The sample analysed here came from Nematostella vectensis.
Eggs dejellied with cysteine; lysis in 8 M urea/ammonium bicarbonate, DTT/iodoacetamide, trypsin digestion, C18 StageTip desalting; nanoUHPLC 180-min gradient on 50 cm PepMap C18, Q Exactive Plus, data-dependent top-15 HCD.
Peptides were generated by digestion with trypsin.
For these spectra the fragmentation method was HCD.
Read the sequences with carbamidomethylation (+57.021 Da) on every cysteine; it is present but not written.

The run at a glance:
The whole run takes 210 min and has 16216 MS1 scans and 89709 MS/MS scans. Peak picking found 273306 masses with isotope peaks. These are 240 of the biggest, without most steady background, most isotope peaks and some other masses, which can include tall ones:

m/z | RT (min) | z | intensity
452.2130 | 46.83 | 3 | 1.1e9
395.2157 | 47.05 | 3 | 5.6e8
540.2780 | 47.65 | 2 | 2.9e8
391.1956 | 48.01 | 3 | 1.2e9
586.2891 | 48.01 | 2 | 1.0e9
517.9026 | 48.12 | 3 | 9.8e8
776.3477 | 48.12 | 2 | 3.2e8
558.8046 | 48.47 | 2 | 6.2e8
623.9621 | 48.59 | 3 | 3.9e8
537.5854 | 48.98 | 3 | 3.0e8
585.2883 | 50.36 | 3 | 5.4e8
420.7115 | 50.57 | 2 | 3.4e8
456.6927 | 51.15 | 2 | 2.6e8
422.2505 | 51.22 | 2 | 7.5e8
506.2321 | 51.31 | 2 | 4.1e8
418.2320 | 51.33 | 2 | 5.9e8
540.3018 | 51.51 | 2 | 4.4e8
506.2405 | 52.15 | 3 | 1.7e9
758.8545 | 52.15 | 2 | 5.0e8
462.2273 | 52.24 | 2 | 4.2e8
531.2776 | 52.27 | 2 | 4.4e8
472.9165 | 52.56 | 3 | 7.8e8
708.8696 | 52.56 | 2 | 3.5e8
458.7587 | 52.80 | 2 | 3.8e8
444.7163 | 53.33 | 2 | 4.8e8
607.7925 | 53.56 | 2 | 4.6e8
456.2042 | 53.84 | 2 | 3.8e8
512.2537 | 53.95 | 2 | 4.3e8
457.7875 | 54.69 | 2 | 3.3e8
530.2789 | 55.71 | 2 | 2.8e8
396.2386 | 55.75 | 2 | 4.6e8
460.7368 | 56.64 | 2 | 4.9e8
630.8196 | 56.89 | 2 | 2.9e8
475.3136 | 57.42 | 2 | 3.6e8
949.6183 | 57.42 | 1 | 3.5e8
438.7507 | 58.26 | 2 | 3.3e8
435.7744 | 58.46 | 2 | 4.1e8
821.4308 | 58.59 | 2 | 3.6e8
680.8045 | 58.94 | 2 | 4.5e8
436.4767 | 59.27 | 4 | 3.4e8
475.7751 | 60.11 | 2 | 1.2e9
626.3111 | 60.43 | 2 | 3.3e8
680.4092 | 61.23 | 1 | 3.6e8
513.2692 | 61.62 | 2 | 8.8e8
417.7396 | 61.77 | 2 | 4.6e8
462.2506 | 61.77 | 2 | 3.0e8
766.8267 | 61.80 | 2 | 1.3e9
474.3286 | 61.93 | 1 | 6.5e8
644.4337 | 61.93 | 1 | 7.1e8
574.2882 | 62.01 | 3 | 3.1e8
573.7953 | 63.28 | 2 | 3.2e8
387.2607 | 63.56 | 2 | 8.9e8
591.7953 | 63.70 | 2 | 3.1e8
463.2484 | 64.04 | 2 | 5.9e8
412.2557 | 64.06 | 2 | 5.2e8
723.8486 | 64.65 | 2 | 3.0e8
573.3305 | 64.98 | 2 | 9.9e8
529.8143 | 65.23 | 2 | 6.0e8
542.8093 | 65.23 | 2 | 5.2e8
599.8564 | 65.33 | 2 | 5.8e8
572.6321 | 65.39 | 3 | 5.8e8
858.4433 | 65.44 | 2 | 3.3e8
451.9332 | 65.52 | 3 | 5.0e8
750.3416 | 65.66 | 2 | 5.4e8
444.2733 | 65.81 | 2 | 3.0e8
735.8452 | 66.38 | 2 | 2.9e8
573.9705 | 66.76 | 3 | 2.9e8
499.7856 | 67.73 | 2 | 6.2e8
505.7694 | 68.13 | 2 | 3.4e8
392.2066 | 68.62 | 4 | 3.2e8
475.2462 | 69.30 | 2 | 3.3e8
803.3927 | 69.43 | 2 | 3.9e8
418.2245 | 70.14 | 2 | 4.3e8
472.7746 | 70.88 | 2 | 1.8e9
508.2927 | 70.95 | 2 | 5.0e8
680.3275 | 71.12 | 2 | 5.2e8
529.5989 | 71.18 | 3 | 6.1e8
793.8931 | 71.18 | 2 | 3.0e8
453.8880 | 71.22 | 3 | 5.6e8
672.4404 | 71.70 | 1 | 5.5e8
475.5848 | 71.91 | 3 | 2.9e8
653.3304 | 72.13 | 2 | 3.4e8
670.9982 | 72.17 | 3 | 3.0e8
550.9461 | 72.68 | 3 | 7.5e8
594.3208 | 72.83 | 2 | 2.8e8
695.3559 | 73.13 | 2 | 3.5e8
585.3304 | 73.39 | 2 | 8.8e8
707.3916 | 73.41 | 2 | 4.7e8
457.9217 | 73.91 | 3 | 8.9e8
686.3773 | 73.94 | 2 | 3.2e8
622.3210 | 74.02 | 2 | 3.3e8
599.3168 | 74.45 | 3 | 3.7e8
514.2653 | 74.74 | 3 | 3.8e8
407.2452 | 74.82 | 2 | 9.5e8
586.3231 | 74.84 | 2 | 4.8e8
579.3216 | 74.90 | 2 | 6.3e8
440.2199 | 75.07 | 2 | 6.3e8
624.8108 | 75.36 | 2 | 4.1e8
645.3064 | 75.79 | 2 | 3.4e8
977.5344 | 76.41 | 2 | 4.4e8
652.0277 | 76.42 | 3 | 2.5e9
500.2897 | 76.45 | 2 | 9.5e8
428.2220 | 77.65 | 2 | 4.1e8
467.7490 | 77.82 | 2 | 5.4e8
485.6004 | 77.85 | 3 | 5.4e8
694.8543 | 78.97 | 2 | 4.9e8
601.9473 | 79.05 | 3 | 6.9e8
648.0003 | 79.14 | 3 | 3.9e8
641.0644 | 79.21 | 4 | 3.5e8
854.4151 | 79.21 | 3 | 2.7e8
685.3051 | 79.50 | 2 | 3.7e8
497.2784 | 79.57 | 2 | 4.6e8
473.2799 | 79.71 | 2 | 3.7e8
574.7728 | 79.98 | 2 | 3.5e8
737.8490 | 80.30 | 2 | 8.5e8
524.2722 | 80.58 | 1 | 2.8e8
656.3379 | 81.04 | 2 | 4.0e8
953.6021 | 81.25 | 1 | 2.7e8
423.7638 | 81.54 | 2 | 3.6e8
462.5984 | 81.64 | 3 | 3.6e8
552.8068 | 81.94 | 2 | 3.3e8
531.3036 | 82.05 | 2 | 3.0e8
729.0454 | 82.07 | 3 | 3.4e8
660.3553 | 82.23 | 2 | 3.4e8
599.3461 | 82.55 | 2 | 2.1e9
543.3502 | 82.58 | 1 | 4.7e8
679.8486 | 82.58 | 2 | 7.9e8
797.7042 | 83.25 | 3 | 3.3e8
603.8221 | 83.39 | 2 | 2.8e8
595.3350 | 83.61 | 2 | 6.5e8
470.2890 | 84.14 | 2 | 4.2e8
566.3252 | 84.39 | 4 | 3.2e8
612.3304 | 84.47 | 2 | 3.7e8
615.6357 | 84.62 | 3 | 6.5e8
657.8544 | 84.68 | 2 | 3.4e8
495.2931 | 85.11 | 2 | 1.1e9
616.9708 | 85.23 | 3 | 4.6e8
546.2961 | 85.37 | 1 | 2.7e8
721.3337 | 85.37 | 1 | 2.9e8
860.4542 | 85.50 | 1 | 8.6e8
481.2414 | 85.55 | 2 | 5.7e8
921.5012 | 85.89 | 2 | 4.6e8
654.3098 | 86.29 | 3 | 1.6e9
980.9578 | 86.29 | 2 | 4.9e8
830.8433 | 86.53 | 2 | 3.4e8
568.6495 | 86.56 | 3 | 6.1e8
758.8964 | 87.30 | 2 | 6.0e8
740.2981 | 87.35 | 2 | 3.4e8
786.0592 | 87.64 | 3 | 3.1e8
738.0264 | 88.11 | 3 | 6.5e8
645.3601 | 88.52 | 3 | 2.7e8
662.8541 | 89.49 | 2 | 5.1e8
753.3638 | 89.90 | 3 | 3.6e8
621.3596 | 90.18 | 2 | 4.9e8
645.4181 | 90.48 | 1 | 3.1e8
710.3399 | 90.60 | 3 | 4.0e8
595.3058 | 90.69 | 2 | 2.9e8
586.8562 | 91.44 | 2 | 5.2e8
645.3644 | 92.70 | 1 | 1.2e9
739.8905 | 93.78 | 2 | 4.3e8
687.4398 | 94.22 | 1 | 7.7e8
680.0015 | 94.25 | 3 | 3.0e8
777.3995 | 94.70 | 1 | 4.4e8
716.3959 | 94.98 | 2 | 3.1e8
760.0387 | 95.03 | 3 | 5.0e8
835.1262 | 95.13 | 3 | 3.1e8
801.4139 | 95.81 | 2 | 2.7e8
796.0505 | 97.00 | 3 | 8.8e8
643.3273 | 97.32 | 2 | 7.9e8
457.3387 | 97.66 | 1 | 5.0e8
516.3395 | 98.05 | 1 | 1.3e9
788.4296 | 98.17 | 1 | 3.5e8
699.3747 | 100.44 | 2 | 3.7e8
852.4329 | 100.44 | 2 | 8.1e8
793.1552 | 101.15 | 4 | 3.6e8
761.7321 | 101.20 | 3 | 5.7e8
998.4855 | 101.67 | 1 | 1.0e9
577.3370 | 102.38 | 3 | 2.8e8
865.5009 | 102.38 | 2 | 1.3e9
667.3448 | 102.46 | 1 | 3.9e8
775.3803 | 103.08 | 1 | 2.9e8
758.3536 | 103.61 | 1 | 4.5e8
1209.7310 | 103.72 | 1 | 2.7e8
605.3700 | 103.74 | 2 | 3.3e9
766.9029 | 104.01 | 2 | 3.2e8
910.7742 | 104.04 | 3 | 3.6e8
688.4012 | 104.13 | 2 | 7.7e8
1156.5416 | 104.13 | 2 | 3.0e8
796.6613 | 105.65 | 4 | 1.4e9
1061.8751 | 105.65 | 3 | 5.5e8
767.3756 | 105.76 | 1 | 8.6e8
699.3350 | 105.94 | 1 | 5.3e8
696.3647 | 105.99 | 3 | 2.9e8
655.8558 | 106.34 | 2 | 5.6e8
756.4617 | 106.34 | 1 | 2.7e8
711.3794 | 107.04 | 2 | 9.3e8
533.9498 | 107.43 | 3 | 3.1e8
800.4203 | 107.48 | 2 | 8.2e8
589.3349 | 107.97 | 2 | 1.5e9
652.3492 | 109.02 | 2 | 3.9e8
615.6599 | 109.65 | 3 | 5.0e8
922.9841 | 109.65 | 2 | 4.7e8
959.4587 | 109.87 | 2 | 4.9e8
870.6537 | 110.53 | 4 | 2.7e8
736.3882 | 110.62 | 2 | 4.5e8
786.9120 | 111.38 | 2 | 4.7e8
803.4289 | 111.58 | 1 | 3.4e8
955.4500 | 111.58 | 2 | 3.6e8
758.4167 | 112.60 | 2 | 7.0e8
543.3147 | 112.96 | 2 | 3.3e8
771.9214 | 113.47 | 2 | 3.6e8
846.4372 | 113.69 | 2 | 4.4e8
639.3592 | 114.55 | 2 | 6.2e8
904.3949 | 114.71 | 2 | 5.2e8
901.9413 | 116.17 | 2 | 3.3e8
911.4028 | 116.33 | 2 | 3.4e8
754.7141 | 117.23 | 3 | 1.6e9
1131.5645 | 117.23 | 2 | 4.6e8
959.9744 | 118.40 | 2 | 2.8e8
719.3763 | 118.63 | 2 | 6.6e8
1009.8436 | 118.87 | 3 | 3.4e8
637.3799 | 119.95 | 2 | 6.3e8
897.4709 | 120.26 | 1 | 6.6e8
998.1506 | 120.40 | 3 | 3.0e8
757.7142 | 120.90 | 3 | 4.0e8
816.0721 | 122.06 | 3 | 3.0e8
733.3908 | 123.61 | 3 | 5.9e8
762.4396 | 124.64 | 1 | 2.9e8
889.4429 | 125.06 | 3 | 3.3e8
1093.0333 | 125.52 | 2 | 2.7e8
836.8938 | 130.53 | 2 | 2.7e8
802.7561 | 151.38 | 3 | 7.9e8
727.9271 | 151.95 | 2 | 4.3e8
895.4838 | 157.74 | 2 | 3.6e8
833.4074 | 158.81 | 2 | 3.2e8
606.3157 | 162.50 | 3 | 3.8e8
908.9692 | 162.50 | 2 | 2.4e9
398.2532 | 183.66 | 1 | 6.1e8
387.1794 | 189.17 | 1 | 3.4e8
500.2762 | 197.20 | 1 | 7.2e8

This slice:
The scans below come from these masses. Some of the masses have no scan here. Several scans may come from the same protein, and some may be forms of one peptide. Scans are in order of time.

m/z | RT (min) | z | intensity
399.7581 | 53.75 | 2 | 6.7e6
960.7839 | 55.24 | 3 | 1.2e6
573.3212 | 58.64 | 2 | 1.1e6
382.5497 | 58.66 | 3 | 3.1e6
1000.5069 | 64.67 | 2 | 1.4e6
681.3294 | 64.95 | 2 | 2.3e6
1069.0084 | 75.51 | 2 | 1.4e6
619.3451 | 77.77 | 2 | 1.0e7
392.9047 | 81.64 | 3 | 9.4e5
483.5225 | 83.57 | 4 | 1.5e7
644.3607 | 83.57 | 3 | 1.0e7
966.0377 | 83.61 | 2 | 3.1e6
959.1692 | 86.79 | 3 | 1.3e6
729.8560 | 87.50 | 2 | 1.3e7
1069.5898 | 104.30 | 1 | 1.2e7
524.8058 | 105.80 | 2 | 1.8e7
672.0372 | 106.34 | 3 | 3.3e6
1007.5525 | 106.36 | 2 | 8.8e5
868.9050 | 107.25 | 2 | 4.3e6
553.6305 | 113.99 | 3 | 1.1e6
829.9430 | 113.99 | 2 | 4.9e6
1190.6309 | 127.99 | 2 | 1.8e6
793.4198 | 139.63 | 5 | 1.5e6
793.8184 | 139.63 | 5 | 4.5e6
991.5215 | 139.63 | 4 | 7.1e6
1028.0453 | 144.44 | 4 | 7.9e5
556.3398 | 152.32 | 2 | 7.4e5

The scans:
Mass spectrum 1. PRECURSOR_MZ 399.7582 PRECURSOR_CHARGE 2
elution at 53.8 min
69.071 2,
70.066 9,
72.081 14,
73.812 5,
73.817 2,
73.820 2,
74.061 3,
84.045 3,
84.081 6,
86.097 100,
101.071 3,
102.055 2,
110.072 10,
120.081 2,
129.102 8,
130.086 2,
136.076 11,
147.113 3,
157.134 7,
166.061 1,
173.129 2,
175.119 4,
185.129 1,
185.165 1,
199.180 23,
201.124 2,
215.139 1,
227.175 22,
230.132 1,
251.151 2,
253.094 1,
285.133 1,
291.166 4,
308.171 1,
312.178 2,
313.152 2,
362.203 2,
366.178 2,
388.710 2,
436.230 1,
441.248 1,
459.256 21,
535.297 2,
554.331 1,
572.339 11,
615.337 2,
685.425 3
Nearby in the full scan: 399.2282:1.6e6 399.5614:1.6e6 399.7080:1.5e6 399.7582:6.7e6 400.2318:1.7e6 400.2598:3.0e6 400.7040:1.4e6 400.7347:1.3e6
Fragment assignments: y(1)+ = 147.113 | y(3)+ = 291.166 | y(4)+ = 362.203 | y(5)+ = 459.256 | y(5)++ = 230.132 | y(6)+ = 572.339 | y(7)+ = 685.425 | b(2)+ = 227.175 | y(1)-H2O+ = 129.102 | y(1)-NH3+ = 130.086 | y(5)-H2O+ = 441.248 | y(6)-H2O+ = 554.331 | a(2)+ = 199.180 | int. PAGS = 313.152 | imm P = 70.066 | imm K-NH3 = 84.081 | imm L/I = 86.097
Rank 1: ILIPAGSK (0.99)
Source protein: Acetyltransferase component of pyruvate dehydrogenase complex (NEMVEDRAFT_v1g227398, A7SQK2)

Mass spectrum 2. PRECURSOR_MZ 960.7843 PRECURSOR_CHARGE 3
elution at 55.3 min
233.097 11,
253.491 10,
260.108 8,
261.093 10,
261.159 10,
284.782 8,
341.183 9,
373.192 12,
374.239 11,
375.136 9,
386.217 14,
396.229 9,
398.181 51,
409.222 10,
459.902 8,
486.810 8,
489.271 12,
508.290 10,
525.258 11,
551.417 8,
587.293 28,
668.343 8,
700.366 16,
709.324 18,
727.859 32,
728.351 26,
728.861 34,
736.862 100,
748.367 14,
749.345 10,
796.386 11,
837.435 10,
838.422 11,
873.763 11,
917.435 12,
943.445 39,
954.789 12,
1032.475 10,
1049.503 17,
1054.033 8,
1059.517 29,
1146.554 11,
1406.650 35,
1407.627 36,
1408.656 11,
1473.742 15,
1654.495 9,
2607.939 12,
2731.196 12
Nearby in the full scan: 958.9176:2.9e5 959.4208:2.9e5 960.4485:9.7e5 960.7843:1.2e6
Fragment assignments: y(4)+ = 398.181 | y(7)+ = 709.324 | y(8)+ = 837.435 | y(10)+ = 1049.503 | y(10)++ = 525.258 | y(14)++ = 736.862 | b(2)+ = 261.093 | b(12)+ = 1406.650 | y(10)-NH3+ = 1032.475 | y(14)-H2O++ = 727.859 | y(14)-NH3++ = 728.351 | a(2)+ = 233.097 | int. KDP = 341.183
Rank 1: EMSPVNDFKDKDPPTQPDKPVDAGNH via the M+2 peak (0.60)
Source protein: MICOS complex subunit MIC10 (NEMVEDRAFT_v1g211075, A7SEL8), if the peptide is right

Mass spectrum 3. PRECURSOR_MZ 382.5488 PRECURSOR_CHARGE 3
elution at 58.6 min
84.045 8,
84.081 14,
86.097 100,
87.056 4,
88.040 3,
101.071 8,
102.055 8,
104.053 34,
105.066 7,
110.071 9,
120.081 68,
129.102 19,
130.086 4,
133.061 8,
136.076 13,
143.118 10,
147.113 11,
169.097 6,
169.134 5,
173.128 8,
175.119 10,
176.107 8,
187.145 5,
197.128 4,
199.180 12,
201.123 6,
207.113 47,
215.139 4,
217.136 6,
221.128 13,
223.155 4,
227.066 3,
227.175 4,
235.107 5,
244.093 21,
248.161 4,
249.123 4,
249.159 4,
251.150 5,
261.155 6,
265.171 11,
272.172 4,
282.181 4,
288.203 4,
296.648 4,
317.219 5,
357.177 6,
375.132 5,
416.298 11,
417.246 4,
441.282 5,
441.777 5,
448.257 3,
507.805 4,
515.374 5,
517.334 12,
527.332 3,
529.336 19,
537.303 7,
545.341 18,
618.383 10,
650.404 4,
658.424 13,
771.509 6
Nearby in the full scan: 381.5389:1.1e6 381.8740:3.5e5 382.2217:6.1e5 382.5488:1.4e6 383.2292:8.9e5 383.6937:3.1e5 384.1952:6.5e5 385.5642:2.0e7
Fragment assignments: y(1)+ = 147.113 | y(3)+ = 416.298 | y(4)+ = 545.341 | y(5)+ = 658.424 | y(6)+ = 771.509 | y(8)++ = 507.805 | b(3)+ = 375.132 | y(1)-H2O+ = 129.102 | y(1)-NH3+ = 130.086 | y(4)-H2O+ = 527.332 | y(7)-H2O++ = 441.282 | y(7)-NH3++ = 441.777 | int. DQL = 357.177 | imm E-H2O = 84.045 | imm K-NH3 = 84.081 | imm L/I = 86.097 | imm D = 88.040 | imm Q = 101.071 | imm E = 102.055 | imm M = 104.053
Rank 1: MDQLIEIRK (0.99)
Source protein: Acetyltransferase component of pyruvate dehydrogenase complex (NEMVEDRAFT_v1g227398, A7SQK2)

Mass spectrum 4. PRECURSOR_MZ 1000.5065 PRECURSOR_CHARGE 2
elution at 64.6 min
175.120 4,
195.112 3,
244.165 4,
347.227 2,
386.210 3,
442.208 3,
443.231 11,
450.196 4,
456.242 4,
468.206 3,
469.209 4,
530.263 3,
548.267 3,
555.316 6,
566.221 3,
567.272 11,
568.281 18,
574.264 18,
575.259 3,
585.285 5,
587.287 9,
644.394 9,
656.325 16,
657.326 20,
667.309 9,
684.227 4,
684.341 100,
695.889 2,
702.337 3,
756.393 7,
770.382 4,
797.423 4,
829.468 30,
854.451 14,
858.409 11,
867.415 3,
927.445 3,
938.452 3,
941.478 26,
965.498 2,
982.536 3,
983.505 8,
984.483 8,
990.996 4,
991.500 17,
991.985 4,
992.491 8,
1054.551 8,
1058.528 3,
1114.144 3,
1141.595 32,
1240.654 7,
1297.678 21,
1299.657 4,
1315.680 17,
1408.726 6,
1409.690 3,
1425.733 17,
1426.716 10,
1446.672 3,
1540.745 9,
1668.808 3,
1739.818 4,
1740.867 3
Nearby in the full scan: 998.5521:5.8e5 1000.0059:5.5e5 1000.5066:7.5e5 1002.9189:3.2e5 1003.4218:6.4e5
Fragment assignments: y(1)+ = 175.120 | y(4)+ = 386.210 | y(5)+ = 443.231 | y(6)+ = 530.263 | y(7)+ = 587.287 | y(8)+ = 684.341 | y(9)+ = 797.423 | y(10)+ = 854.451 | y(11)+ = 941.478 | y(12)+ = 1054.551 | y(13)+ = 1141.595 | y(14)+ = 1240.654 | y(15)+ = 1297.678 | y(16)+ = 1425.733 | y(17)+ = 1540.745 | y(18)+ = 1668.808 | b(5)+ = 574.264 | b(6)+ = 702.337 | b(8)+ = 858.409 | b(10)+ = 1058.528 | b(13)+ = 1315.680 | y(8)-NH3+ = 667.309 | y(16)-NH3+ = 1408.726 | b(4)-NH3+ = 442.208 | b(9)-H2O+ = 927.445 | b(16)-NH3++ = 770.382 | precursor-H2O++ = 990.996 | precursor-NH3++ = 991.500
Rank 1: KMAQDQGVSLSGIPGSGPGGR via the M+1 peak (0.99)
Source protein: Acetyltransferase component of pyruvate dehydrogenase complex (NEMVEDRAFT_v1g227398, A7SQK2)

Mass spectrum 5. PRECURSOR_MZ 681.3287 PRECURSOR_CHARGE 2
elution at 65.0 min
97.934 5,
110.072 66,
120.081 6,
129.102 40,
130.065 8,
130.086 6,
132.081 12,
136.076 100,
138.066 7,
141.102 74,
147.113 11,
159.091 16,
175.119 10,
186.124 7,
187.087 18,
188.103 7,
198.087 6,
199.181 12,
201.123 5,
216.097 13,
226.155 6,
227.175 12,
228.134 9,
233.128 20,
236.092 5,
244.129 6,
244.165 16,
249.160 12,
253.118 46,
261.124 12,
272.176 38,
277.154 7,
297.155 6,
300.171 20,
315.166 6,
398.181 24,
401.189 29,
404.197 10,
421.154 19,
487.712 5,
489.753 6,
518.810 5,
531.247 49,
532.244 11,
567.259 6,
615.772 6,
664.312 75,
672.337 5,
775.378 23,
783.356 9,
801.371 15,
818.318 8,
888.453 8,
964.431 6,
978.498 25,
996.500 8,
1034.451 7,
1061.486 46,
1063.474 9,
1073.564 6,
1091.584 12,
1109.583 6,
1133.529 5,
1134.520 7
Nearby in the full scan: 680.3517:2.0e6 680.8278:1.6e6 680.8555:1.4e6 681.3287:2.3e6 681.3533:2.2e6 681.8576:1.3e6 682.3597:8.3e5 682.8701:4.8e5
Fragment assignments: no assignments
Rank 1: not identified

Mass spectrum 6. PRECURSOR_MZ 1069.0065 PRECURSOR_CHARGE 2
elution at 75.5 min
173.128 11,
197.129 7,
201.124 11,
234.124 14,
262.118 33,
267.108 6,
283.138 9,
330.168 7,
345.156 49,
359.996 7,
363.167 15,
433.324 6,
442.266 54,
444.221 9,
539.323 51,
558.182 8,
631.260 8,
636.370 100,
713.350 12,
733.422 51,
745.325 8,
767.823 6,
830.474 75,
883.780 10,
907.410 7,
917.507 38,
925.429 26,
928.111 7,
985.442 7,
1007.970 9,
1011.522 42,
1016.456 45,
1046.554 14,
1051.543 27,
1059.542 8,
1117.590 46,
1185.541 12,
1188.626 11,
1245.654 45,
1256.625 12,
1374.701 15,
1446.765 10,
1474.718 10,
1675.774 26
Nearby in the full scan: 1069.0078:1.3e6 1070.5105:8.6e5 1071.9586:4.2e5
Fragment assignments: y(4)+ = 442.266 | y(5)+ = 539.323 | y(6)+ = 636.370 | y(7)+ = 733.422 | y(8)+ = 830.474 | y(9)+ = 917.507 | y(10)+ = 1046.554 | y(11)+ = 1117.590 | y(12)+ = 1188.626 | y(13)+ = 1245.654 | y(14)+ = 1374.701 | y(17)+ = 1675.774 | b(2)+ = 262.118 | b(3)+ = 363.167 | b(3)-H2O+ = 345.156 | b(4)-H2O+ = 444.221 | b(7)-H2O+ = 745.325 | a(2)+ = 234.124 | int. TV-CO = 173.128 | int. TV = 201.124
Rank 1: NFTVDDAEGAAESPPPPPPTK (0.99)
Source protein: Acetyltransferase component of pyruvate dehydrogenase complex (NEMVEDRAFT_v1g227398, A7SQK2)

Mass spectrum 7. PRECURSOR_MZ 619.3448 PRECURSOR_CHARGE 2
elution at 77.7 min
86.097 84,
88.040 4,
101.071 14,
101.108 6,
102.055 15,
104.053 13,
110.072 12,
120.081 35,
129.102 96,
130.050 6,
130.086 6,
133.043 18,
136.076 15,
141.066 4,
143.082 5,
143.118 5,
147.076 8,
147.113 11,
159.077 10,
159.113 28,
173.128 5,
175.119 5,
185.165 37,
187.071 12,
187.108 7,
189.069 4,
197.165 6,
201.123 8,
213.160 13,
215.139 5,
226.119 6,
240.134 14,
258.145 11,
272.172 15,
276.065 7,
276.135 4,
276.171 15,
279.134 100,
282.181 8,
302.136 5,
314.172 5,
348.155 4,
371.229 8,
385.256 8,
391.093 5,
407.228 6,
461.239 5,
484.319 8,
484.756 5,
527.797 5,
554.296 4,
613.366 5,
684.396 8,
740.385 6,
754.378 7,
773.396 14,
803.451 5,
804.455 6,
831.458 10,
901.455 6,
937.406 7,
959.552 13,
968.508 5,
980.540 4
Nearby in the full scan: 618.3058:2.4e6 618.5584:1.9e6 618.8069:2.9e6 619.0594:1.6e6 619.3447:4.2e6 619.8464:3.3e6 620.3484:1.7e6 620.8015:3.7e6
Fragment assignments: no assignments
Rank 1: unknown

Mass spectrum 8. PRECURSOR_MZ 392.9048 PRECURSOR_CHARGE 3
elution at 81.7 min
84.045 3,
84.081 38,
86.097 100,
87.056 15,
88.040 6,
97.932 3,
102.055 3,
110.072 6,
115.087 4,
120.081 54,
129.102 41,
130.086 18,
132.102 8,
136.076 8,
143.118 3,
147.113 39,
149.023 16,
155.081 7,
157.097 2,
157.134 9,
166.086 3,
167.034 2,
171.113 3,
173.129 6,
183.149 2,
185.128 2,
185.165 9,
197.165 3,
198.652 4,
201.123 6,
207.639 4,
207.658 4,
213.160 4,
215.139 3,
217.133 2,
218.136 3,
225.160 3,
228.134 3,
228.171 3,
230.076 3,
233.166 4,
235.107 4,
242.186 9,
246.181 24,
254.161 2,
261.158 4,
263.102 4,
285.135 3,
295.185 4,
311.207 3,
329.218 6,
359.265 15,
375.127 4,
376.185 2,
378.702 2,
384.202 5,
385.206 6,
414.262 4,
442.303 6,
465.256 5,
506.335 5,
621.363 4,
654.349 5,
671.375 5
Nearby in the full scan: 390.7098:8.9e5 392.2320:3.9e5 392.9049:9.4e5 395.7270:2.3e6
Fragment assignments: y(1)+ = 147.113 | y(2)+ = 246.181 | y(3)+ = 359.265 | y(4)+ = 506.335 | y(5)+ = 621.363 | b(2)+ = 242.186 | b(3)+ = 329.218 | b(4)+ = 442.303 | b(6)+ = 671.375 | y(1)-H2O+ = 129.102 | y(1)-NH3+ = 130.086 | y(2)-H2O+ = 228.171 | b(2)-NH3+ = 225.160 | b(3)-H2O+ = 311.207 | b(6)-NH3+ = 654.349 | int. LS-CO = 173.129 | int. IV-CO = 185.165 | int. LS = 201.123 | int. IV = 213.160 | int. IN = 228.134 | int. ND = 230.076 | int. FI-CO = 233.166 | int. DF-CO = 235.107 | int. FI = 261.158 | int. DF = 263.102 | int. DFI = 376.185 | imm K-NH3 = 84.081 | imm L/I = 86.097 | imm N = 87.056 | imm D = 88.040 | imm F = 120.081
Rank 1: KLSINDFIVK (0.99)
Source protein: Acetyltransferase component of pyruvate dehydrogenase complex (NEMVEDRAFT_v1g227398, A7SQK2)

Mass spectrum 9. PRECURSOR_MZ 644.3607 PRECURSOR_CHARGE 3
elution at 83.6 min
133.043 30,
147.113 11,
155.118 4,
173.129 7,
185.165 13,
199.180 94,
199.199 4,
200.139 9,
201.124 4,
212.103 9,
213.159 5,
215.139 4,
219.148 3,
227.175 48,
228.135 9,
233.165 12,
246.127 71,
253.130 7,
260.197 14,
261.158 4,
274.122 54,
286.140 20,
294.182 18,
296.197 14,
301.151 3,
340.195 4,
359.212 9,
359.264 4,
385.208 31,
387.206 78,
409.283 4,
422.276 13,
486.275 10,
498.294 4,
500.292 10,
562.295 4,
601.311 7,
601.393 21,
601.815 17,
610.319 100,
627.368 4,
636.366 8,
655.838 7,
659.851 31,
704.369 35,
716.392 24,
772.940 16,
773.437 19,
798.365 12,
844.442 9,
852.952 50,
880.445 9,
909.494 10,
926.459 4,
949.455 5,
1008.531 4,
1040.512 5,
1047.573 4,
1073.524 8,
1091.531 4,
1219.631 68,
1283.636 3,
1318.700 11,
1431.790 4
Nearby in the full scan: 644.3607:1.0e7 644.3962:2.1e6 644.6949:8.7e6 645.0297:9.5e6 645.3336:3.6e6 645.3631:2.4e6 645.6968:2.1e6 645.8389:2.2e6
Fragment assignments: y(1)+ = 147.113 | y(2)+ = 294.182 | y(3)+ = 422.276 | y(5)+ = 636.366 | y(7)+ = 880.445 | y(8)+ = 1008.531 | y(10)+ = 1219.631 | y(10)++ = 610.319 | y(11)+ = 1318.700 | y(11)++ = 659.851 | y(12)+ = 1431.790 | y(12)++ = 716.392 | y(13)++ = 772.940 | y(14)++ = 852.952 | y(15)++ = 909.494 | b(2)+ = 227.175 | b(3)+ = 387.206 | b(4)+ = 500.292 | y(10)-H2O++ = 601.311 | y(10)-NH3++ = 601.815 | y(14)-NH3++ = 844.442 | a(2)+ = 199.180 | a(3)+ = 359.212 | int. IV-CO = 185.165 | int. PN = 212.103 | int. IV = 213.159 | int. LC-CO = 246.127 | int. LC = 274.122 | int. CIIV = 486.275 | imm C(cam) = 133.043 | y(13)++ iso1 = 773.437
Rank 1: LLCIIVPNKEDVDKFK (0.99)
Source protein: Acetyltransferase component of pyruvate dehydrogenase complex (NEMVEDRAFT_v1g227398, A7SQK2)

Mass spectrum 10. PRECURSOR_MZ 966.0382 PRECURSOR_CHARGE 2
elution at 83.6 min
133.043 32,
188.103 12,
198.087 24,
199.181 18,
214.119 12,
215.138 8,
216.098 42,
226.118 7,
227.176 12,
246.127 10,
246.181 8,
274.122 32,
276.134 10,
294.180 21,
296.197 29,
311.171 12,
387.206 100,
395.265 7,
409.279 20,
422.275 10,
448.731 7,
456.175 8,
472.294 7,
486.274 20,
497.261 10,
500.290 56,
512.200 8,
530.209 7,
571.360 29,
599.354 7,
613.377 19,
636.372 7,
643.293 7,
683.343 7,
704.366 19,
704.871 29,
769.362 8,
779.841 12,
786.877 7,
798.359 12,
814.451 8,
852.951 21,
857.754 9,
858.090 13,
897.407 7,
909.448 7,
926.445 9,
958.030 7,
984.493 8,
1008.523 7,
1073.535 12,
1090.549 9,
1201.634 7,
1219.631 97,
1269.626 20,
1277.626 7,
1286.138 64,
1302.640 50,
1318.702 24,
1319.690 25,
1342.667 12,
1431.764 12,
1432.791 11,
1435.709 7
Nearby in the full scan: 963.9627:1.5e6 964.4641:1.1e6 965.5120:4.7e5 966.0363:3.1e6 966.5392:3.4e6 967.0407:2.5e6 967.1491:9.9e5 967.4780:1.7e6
The same neutral mass as scan 9, at another charge and at about the same time. Recurring here: scan 9's b(3)+, b(4)+, y(2)+, y(3)+, y(5)+, y(10)+, y(11)+ and y(14)++.
Fragment assignments: y(2)+ = 294.180 | y(3)+ = 422.275 | y(5)+ = 636.372 | y(10)+ = 1219.631 | y(11)+ = 1318.702 | y(14)++ = 852.951 | b(2)+ = 227.176 | b(3)+ = 387.206 | b(4)+ = 500.290 | b(5)+ = 613.377 | y(10)-H2O+ = 1201.634 | a(2)+ = 199.181 | a(4)+ = 472.294 | int. VPN = 311.171 | int. CIIV = 486.274 | imm C(cam) = 133.043
Rank 1: LLCIIVPNKEDVDKFK (0.99)
Source protein: Acetyltransferase component of pyruvate dehydrogenase complex (NEMVEDRAFT_v1g227398, A7SQK2)

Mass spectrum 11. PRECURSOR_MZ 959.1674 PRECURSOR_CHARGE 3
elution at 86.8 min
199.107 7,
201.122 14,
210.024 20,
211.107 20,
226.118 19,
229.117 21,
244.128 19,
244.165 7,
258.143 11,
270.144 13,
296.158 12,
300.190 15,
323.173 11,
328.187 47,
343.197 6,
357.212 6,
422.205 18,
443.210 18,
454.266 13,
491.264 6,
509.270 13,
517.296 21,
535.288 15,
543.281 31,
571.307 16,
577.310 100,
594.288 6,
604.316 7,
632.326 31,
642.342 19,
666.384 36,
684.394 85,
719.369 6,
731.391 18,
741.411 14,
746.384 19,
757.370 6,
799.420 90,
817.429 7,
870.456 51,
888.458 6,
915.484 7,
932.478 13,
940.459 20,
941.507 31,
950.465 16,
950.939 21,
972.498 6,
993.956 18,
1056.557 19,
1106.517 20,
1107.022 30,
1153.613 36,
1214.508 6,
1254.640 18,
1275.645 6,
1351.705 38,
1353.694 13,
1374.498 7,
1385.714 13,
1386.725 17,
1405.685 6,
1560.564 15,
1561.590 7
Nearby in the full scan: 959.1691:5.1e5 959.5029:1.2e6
Fragment assignments: y(6)+ = 604.316 | y(8)+ = 746.384 | y(9)+ = 817.429 | y(10)+ = 888.458 | y(12)+ = 1056.557 | y(13)+ = 1153.613 | y(13)++ = 577.310 | b(6)+ = 509.270 | b(11)+ = 932.478 | b(14)+ = 1254.640 | b(15)+ = 1351.705 | b(6)-H2O+ = 491.264 | b(16)-NH3+ = 1405.685 | int. PAT = 270.144 | int. PPT = 296.158 | int. PTPPAA = 535.288
Rank 1: AAAPPTPPAASPPQPATPTPPAAAAAPFAGGR via the M+1 peak (0.65); AAAPPTPPAASPPQ(deam)PATPTPPAAAAAPFAGGR (0.25)
A deamidated peptide is hard to tell from a heavier isotope of the unmodified one.
Source protein: Acetyltransferase component of pyruvate dehydrogenase complex (NEMVEDRAFT_v1g227398, A7SQK2)

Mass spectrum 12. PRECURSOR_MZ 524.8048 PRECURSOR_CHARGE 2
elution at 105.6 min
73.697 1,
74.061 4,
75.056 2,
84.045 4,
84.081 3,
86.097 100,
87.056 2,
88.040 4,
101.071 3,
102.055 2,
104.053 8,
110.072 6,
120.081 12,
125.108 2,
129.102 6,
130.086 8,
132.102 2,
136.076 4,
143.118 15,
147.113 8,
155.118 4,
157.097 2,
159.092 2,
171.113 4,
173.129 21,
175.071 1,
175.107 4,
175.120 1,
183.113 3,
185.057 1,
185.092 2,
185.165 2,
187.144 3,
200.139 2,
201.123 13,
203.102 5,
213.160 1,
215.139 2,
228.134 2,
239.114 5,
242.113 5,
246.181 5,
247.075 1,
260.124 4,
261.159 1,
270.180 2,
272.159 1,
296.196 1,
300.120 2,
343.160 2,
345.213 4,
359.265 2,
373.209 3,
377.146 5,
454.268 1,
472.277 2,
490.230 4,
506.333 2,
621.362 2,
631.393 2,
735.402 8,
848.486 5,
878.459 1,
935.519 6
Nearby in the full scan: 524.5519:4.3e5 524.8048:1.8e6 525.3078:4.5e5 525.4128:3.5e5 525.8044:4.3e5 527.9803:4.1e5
Relative to scan 8, the neutral mass is about 128.10 Da lighter. The peaks in common include scan 8's y(1)+, y(2)+, y(3)+, y(4)+ and y(5)+. Shifted by that mass: that scan's b(3)+ to 201.123 (b(2)+ here).
Fragment assignments: y(1)+ = 147.113 | y(2)+ = 246.181 | y(3)+ = 359.265 | y(4)+ = 506.333 | y(5)+ = 621.362 | y(6)+ = 735.402 | y(7)+ = 848.486 | y(8)+ = 935.519 | b(2)+ = 201.123 | y(1)-H2O+ = 129.102 | y(1)-NH3+ = 130.086 | b(2)-H2O+ = 183.113 | b(3)-H2O+ = 296.196 | a(2)+ = 173.129 | int. IV-CO = 185.165 | int. IN-CO = 200.139 | int. IV = 213.160 | int. IN = 228.134 | int. FI = 261.159 | int. IND = 343.160 | int. NDF = 377.146 | int. INDF = 490.230 | imm K-NH3 = 84.081 | imm L/I = 86.097 | imm N = 87.056 | imm D = 88.040 | imm F = 120.081
Rank 1: LSINDFIVK (0.99)
Source protein: Acetyltransferase component of pyruvate dehydrogenase complex (NEMVEDRAFT_v1g227398, A7SQK2)

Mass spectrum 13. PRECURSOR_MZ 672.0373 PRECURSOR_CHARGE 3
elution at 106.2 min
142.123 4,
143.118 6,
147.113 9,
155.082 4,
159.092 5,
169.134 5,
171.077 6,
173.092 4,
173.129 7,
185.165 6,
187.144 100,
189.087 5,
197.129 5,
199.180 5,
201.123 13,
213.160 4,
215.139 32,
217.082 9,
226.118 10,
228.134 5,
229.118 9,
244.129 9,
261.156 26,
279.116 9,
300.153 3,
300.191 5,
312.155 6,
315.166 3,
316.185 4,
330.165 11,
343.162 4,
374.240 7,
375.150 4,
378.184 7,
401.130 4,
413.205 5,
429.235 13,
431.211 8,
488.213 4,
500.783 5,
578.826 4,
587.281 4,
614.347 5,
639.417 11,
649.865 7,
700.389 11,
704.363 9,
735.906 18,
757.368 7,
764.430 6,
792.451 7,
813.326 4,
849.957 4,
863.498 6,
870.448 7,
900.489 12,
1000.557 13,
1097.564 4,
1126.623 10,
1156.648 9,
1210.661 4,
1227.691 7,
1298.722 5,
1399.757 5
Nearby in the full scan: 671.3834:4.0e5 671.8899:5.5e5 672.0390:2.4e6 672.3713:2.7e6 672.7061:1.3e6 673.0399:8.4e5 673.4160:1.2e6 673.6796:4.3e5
Fragment assignments: y(1)+ = 147.113 | y(2)+ = 261.156 | y(3)+ = 374.240 | y(6)+ = 764.430 | y(7)+ = 863.498 | y(8)+ = 1000.557 | y(8)++ = 500.783 | y(10)+ = 1156.648 | y(10)++ = 578.826 | y(11)+ = 1227.691 | y(11)++ = 614.347 | y(12)+ = 1298.722 | y(12)++ = 649.865 | y(13)+ = 1399.757 | y(13)++ = 700.389 | y(14)++ = 735.906 | y(15)++ = 792.451 | y(16)++ = 849.957 | y(17)++ = 900.489 | b(2)+ = 215.139 | b(3)+ = 316.185 | b(4)+ = 431.211 | y(2)-NH3+ = 244.129 | y(11)-NH3+ = 1210.661 | b(2)-H2O+ = 197.129 | b(4)-H2O+ = 413.205 | a(2)+ = 187.144 | int. AT-H2O = 155.082 | int. AT = 173.092 | int. TD-CO = 189.087 | int. DI-CO = 201.123 | int. TD = 217.082 | int. IN = 228.134 | int. DI = 229.118 | int. DIA = 300.153 | int. LTD-H2O = 312.155 | int. ATAA = 315.166 | int. LTD = 330.165
Rank 1: TLTDIATAAGVHVNYLINK (0.99)
Source protein: Adenosine kinase (NEMVEDRAFT_v1g163941, A7RXR7)

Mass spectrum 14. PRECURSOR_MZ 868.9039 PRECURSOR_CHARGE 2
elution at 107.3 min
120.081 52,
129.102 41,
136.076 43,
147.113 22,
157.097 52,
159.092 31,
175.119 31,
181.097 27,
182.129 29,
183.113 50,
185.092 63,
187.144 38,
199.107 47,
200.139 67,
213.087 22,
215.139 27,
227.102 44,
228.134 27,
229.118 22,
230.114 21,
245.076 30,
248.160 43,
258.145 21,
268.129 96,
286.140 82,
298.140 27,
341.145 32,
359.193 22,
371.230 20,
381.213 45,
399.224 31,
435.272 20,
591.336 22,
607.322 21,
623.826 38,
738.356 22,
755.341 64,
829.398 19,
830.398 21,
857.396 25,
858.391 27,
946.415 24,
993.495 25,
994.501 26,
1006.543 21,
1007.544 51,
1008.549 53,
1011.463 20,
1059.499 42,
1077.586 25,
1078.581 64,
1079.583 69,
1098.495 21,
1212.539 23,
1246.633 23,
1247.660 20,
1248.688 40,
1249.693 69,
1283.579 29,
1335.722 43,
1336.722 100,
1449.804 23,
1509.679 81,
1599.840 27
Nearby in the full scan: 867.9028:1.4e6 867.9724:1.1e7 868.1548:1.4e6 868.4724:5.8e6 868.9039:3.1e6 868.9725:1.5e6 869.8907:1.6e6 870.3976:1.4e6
Fragment assignments: y(1)+ = 175.119 | y(3)+ = 435.272 | y(5)+ = 607.322 | y(6)+ = 738.356 | y(8)+ = 1011.463 | y(9)+ = 1098.495 | y(10)+ = 1212.539 | y(11)+ = 1283.579 | y(13)+ = 1509.679 | y(13)++ = 755.341 | b(2)+ = 228.134 | a(2)+ = 200.139 | int. PEA = 298.140 | imm F = 120.081 | imm W = 159.092
Rank 1: QVPEANSSWMGDFIR (0.98)
Source protein: Acetyltransferase component of pyruvate dehydrogenase complex (NEMVEDRAFT_v1g227398, A7SQK2)

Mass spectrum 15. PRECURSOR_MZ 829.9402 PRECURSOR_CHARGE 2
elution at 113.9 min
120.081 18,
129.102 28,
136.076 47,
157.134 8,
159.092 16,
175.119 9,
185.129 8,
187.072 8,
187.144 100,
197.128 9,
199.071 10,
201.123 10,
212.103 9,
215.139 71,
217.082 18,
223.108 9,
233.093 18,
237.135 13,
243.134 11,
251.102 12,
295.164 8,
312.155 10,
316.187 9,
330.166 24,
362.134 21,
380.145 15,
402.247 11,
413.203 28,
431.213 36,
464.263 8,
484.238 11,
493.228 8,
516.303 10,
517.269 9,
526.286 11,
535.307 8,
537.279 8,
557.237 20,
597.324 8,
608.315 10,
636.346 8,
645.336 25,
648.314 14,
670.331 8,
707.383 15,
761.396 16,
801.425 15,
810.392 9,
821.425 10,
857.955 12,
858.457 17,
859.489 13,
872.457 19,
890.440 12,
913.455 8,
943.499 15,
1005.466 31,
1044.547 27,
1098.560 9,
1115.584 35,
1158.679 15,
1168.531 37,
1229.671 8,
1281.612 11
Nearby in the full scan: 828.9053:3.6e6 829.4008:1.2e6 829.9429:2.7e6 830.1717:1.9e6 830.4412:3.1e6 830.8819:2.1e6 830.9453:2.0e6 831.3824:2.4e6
Against scan 13, the neutral mass is about 355.22 Da lighter. The peaks in common include that scan's b(2)+, b(3)+ and b(4)+. Shifted by that mass: scan 13's y(8)+ to 645.336 (y(5)+ here), y(10)+ to 801.425 (y(7)+ here), y(11)+ to 872.457 (y(8)+ here), y(12)+ to 943.499 (y(9)+ here), y(13)+ to 1044.547 (y(10)+ here).
Fragment assignments: y(2)+ = 295.164 | y(5)+ = 645.336 | y(7)+ = 801.425 | y(8)+ = 872.457 | y(9)+ = 943.499 | y(10)+ = 1044.547 | y(11)+ = 1115.584 | b(2)+ = 215.139 | b(3)+ = 316.187 | b(4)+ = 431.213 | b(9)+ = 858.457 | y(11)-NH3+ = 1098.560 | b(2)-H2O+ = 197.128 | b(4)-H2O+ = 413.203 | b(5)-H2O+ = 526.286 | b(6)-H2O+ = 597.324 | a(2)+ = 187.144 | precursor-NH3++ = 821.425 | int. IA-CO = 157.134 | int. IA = 185.129 | int. TD-H2O = 199.071 | int. TD = 217.082 | int. VH = 237.135 | int. LTD-H2O = 312.155 | int. LTD = 330.166 | imm Y = 136.076
Rank 1: TLTDIATAAGVHVNYL (0.99)
Source protein: Adenosine kinase (NEMVEDRAFT_v1g163941, A7RXR7)

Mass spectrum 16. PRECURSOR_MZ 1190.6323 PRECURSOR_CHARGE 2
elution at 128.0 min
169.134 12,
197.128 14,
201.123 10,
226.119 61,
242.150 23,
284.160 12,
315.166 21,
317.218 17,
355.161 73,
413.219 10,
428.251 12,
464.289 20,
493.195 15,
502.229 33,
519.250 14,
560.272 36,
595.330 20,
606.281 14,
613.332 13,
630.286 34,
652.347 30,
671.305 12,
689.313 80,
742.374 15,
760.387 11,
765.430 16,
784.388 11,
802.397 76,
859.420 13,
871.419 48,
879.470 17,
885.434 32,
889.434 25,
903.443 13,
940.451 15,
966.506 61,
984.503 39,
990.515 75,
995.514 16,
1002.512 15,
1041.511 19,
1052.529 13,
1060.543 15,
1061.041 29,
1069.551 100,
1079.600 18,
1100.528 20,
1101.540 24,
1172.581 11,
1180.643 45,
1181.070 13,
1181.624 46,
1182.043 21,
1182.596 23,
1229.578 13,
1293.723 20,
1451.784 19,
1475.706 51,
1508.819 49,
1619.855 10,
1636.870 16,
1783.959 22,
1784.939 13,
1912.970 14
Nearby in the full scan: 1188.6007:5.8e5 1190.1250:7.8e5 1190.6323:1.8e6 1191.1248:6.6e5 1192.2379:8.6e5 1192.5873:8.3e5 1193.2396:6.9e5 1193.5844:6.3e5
Fragment assignments: y(3)+ = 317.218 | y(4)+ = 464.289 | y(5)+ = 595.330 | y(6)+ = 652.347 | y(7)+ = 765.430 | y(8)+ = 879.470 | y(9)+ = 966.506 | y(10)+ = 1079.600 | y(11)+ = 1180.643 | y(12)+ = 1293.723 | y(14)+ = 1451.784 | y(15)+ = 1508.819 | y(16)+ = 1636.870 | y(17)+ = 1783.959 | y(18)+ = 1912.970 | y(20)++ = 1069.551 | b(2)+ = 242.150 | b(7)+ = 871.419 | b(17)+ = 1784.939 | y(16)-NH3+ = 1619.855 | y(20)-H2O++ = 1060.543 | y(20)-NH3++ = 1061.041 | b(11)-NH3+ = 1182.596 | precursor-NH3++ = 1181.624 | int. IS = 201.123 | int. QP = 226.119 | int. ISN = 315.166 | int. PQE = 355.161 | int. ISNL = 428.251 | int. PQEF = 502.229 | int. PQEFQ = 630.286
Rank 1: LQPQEFQGGTITISNLGMFGIK via the M+1 peak (0.90)
Source protein: Acetyltransferase component of pyruvate dehydrogenase complex (NEMVEDRAFT_v1g227398, A7SQK2)

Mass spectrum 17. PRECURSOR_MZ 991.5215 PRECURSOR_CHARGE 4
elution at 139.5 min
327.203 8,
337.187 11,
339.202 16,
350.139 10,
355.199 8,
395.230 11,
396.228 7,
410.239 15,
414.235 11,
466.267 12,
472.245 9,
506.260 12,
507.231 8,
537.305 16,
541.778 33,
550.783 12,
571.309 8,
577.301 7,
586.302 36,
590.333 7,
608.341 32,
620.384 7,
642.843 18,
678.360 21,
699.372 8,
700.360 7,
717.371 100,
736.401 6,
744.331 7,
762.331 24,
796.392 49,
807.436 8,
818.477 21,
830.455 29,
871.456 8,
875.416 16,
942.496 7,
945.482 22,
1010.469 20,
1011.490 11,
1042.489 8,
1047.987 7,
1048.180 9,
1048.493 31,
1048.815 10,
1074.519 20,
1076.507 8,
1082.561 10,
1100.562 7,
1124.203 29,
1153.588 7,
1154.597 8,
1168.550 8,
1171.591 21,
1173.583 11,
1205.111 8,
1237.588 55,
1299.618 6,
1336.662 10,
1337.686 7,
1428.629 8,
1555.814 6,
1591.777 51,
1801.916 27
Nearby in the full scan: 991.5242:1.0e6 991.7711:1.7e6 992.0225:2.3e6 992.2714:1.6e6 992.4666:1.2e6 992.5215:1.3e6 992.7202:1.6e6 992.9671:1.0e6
Fragment assignments: y(4)+ = 507.231 | y(6)+ = 717.371 | y(7)+ = 830.455 | y(8)+ = 945.482 | y(9)+ = 1074.519 | y(10)+ = 1237.588 | y(11)+ = 1336.662 | y(14)+ = 1591.777 | y(14)++ = 796.392 | y(16)+ = 1801.916 | y(23)++ = 1205.111 | b(5)+ = 472.245 | b(6)+ = 571.309 | b(7)+ = 699.372 | b(9)+ = 871.456 | b(10)+ = 942.496 | b(12)+ = 1100.562 | b(13)+ = 1171.591 | b(4)-H2O+ = 339.202 | b(11)-H2O+ = 1011.490 | b(12)-H2O+ = 1082.561 | b(13)-H2O+ = 1153.588 | b(15)-H2O+ = 1337.686 | int. AALA = 327.203 | int. PGTV = 355.199 | int. PTPV = 395.230 | int. PVAAA = 410.239 | int. PTPVA = 466.267 | int. PTPVAA = 537.305 | b(13)-H2O+ iso1 = 1154.597
Rank 1: ITAADVQTAASAALAAQPTPVAAAPIPGTVYEDIPLSNMR (0.90)
Source protein: Acetyltransferase component of pyruvate dehydrogenase complex (NEMVEDRAFT_v1g227398, A7SQK2)

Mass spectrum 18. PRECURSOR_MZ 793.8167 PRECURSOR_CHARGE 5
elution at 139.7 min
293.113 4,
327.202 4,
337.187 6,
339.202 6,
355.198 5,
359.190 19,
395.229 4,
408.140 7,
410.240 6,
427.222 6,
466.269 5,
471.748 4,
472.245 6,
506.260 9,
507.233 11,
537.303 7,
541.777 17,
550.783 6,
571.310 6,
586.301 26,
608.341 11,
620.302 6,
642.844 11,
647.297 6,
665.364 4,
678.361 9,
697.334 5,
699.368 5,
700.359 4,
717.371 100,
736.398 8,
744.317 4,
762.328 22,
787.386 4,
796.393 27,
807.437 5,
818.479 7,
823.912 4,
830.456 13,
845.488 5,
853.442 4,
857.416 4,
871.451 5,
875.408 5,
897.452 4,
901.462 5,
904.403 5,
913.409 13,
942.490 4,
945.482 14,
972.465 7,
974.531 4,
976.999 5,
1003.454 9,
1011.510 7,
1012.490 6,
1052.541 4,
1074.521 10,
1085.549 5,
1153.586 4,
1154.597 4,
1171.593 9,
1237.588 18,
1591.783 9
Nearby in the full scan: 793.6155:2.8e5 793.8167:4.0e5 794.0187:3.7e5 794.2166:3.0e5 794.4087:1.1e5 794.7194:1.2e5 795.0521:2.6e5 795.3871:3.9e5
Fragment assignments: y(4)+ = 507.233 | y(6)+ = 717.371 | y(6)++ = 359.190 | y(7)+ = 830.456 | y(8)+ = 945.482 | y(9)+ = 1074.521 | y(10)+ = 1237.588 | y(14)+ = 1591.783 | y(14)++ = 796.393 | y(16)++ = 901.462 | b(5)+ = 472.245 | b(6)+ = 571.310 | b(7)+ = 699.368 | b(9)+ = 871.451 | b(10)+ = 942.490 | b(13)+ = 1171.593 | y(14)-H2O++ = 787.386 | b(4)-H2O+ = 339.202 | b(9)-H2O+ = 853.442 | b(11)-H2O+ = 1011.510 | b(11)-NH3+ = 1012.490 | b(13)-H2O+ = 1153.586 | int. YE = 293.113 | int. AALA = 327.202 | int. PGTV = 355.198 | int. PTPV = 395.229 | int. YED = 408.140 | int. PVAAA = 410.240 | int. PTPVA = 466.269 | int. PTPVAA = 537.303 | b(13)-H2O+ iso1 = 1154.597
Rank 1: ITAADVQTAASAALAAQPTPVAAAPIPGTVYEDIPLSNMR via the M+2 peak (0.85)
Source protein: Acetyltransferase component of pyruvate dehydrogenase complex (NEMVEDRAFT_v1g227398, A7SQK2)

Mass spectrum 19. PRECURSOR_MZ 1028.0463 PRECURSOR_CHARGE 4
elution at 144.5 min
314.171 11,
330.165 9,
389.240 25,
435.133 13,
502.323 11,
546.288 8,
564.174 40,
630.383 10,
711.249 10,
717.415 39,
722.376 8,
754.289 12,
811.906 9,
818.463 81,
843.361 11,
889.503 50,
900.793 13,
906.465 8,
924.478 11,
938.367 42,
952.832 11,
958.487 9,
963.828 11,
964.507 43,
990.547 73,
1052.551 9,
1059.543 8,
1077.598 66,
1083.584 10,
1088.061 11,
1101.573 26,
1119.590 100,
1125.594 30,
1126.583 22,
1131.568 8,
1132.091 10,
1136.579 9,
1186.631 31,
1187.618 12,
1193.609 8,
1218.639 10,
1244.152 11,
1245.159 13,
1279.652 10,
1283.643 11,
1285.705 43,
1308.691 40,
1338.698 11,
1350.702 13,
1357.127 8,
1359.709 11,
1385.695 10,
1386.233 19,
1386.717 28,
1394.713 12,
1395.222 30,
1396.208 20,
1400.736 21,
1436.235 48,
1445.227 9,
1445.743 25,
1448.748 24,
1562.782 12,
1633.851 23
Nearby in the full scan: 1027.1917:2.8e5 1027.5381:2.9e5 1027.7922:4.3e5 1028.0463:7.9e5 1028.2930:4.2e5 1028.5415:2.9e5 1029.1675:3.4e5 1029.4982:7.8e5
Fragment assignments: no assignments
Rank 1: not identified

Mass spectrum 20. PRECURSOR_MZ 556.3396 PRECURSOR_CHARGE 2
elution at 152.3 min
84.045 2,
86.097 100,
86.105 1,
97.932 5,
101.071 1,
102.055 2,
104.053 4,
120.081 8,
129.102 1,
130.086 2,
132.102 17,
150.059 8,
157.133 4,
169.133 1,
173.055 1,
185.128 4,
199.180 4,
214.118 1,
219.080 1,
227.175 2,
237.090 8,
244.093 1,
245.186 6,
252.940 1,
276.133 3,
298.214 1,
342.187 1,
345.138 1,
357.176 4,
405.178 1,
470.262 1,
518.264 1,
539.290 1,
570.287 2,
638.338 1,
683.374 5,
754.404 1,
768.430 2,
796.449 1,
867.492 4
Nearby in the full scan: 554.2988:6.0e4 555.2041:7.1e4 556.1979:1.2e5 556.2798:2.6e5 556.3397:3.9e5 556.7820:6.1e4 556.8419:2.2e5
Fragment assignments: no assignments
Rank 1: none found

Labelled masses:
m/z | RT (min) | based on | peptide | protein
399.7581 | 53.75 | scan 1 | ILIPAGSK | Acetyltransferase component of pyruvate dehydrogenase complex (A7SQK2)
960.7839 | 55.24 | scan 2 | EMSPVNDFKDKDPPTQPDKPVDAGNH via the M+2 peak (uncertain) | MICOS complex subunit MIC10 (A7SEL8), if the peptide is right
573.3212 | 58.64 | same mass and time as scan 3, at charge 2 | MDQLIEIRK | Acetyltransferase component of pyruvate dehydrogenase complex (A7SQK2)
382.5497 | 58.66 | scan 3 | MDQLIEIRK | Acetyltransferase component of pyruvate dehydrogenase complex (A7SQK2)
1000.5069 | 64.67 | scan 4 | KMAQDQGVSLSGIPGSGPGGR via the M+1 peak | Acetyltransferase component of pyruvate dehydrogenase complex (A7SQK2)
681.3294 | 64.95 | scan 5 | unknown | -
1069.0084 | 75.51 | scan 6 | NFTVDDAEGAAESPPPPPPTK | Acetyltransferase component of pyruvate dehydrogenase complex (A7SQK2)
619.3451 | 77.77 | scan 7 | unknown | -
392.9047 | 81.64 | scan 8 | KLSINDFIVK | Acetyltransferase component of pyruvate dehydrogenase complex (A7SQK2)
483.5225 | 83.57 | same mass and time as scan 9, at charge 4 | LLCIIVPNKEDVDKFK | Acetyltransferase component of pyruvate dehydrogenase complex (A7SQK2)
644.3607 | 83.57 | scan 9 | LLCIIVPNKEDVDKFK | Acetyltransferase component of pyruvate dehydrogenase complex (A7SQK2)
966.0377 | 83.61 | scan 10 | LLCIIVPNKEDVDKFK | Acetyltransferase component of pyruvate dehydrogenase complex (A7SQK2)
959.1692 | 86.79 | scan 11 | AAAPPTPPAASPPQPATPTPPAAAAAPFAGGR via the M+1 peak (uncertain) | Acetyltransferase component of pyruvate dehydrogenase complex (A7SQK2)
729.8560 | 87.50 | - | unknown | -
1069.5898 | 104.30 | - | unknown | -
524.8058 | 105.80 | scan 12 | LSINDFIVK | Acetyltransferase component of pyruvate dehydrogenase complex (A7SQK2)
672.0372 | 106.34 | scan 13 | TLTDIATAAGVHVNYLINK | Adenosine kinase (A7RXR7)
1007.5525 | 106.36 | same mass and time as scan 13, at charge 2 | TLTDIATAAGVHVNYLINK | Adenosine kinase (A7RXR7)
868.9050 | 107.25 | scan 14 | QVPEANSSWMGDFIR | Acetyltransferase component of pyruvate dehydrogenase complex (A7SQK2)
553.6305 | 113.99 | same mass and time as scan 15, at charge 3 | TLTDIATAAGVHVNYL | Adenosine kinase (A7RXR7)
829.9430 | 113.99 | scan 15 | TLTDIATAAGVHVNYL | Adenosine kinase (A7RXR7)
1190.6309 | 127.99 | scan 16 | LQPQEFQGGTITISNLGMFGIK via the M+1 peak | Acetyltransferase component of pyruvate dehydrogenase complex (A7SQK2)
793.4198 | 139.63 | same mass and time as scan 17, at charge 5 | ITAADVQTAASAALAAQPTPVAAAPIPGTVYEDIPLSNMR | Acetyltransferase component of pyruvate dehydrogenase complex (A7SQK2)
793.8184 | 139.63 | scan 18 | ITAADVQTAASAALAAQPTPVAAAPIPGTVYEDIPLSNMR via the M+2 peak | Acetyltransferase component of pyruvate dehydrogenase complex (A7SQK2)
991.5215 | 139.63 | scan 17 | ITAADVQTAASAALAAQPTPVAAAPIPGTVYEDIPLSNMR | Acetyltransferase component of pyruvate dehydrogenase complex (A7SQK2)
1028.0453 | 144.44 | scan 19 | unknown | -
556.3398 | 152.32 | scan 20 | unknown | -

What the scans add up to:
- Scans 1, 3, 4, 6, 8, 9, 10, 11, 12, 14, 16, 17 and 18: 11 peptides of Acetyltransferase component of pyruvate dehydrogenase complex (NEMVEDRAFT_v1g227398, A7SQK2). These scans cover residues 46-53, 60-128, 137-197, 222-230, 241-250, 258-272 and 321-342 of its 416 residues.
- Scans 13 and 15: 2 peptides of Adenosine kinase (NEMVEDRAFT_v1g163941, A7RXR7). These scans cover residues 106-124 of its 352 residues.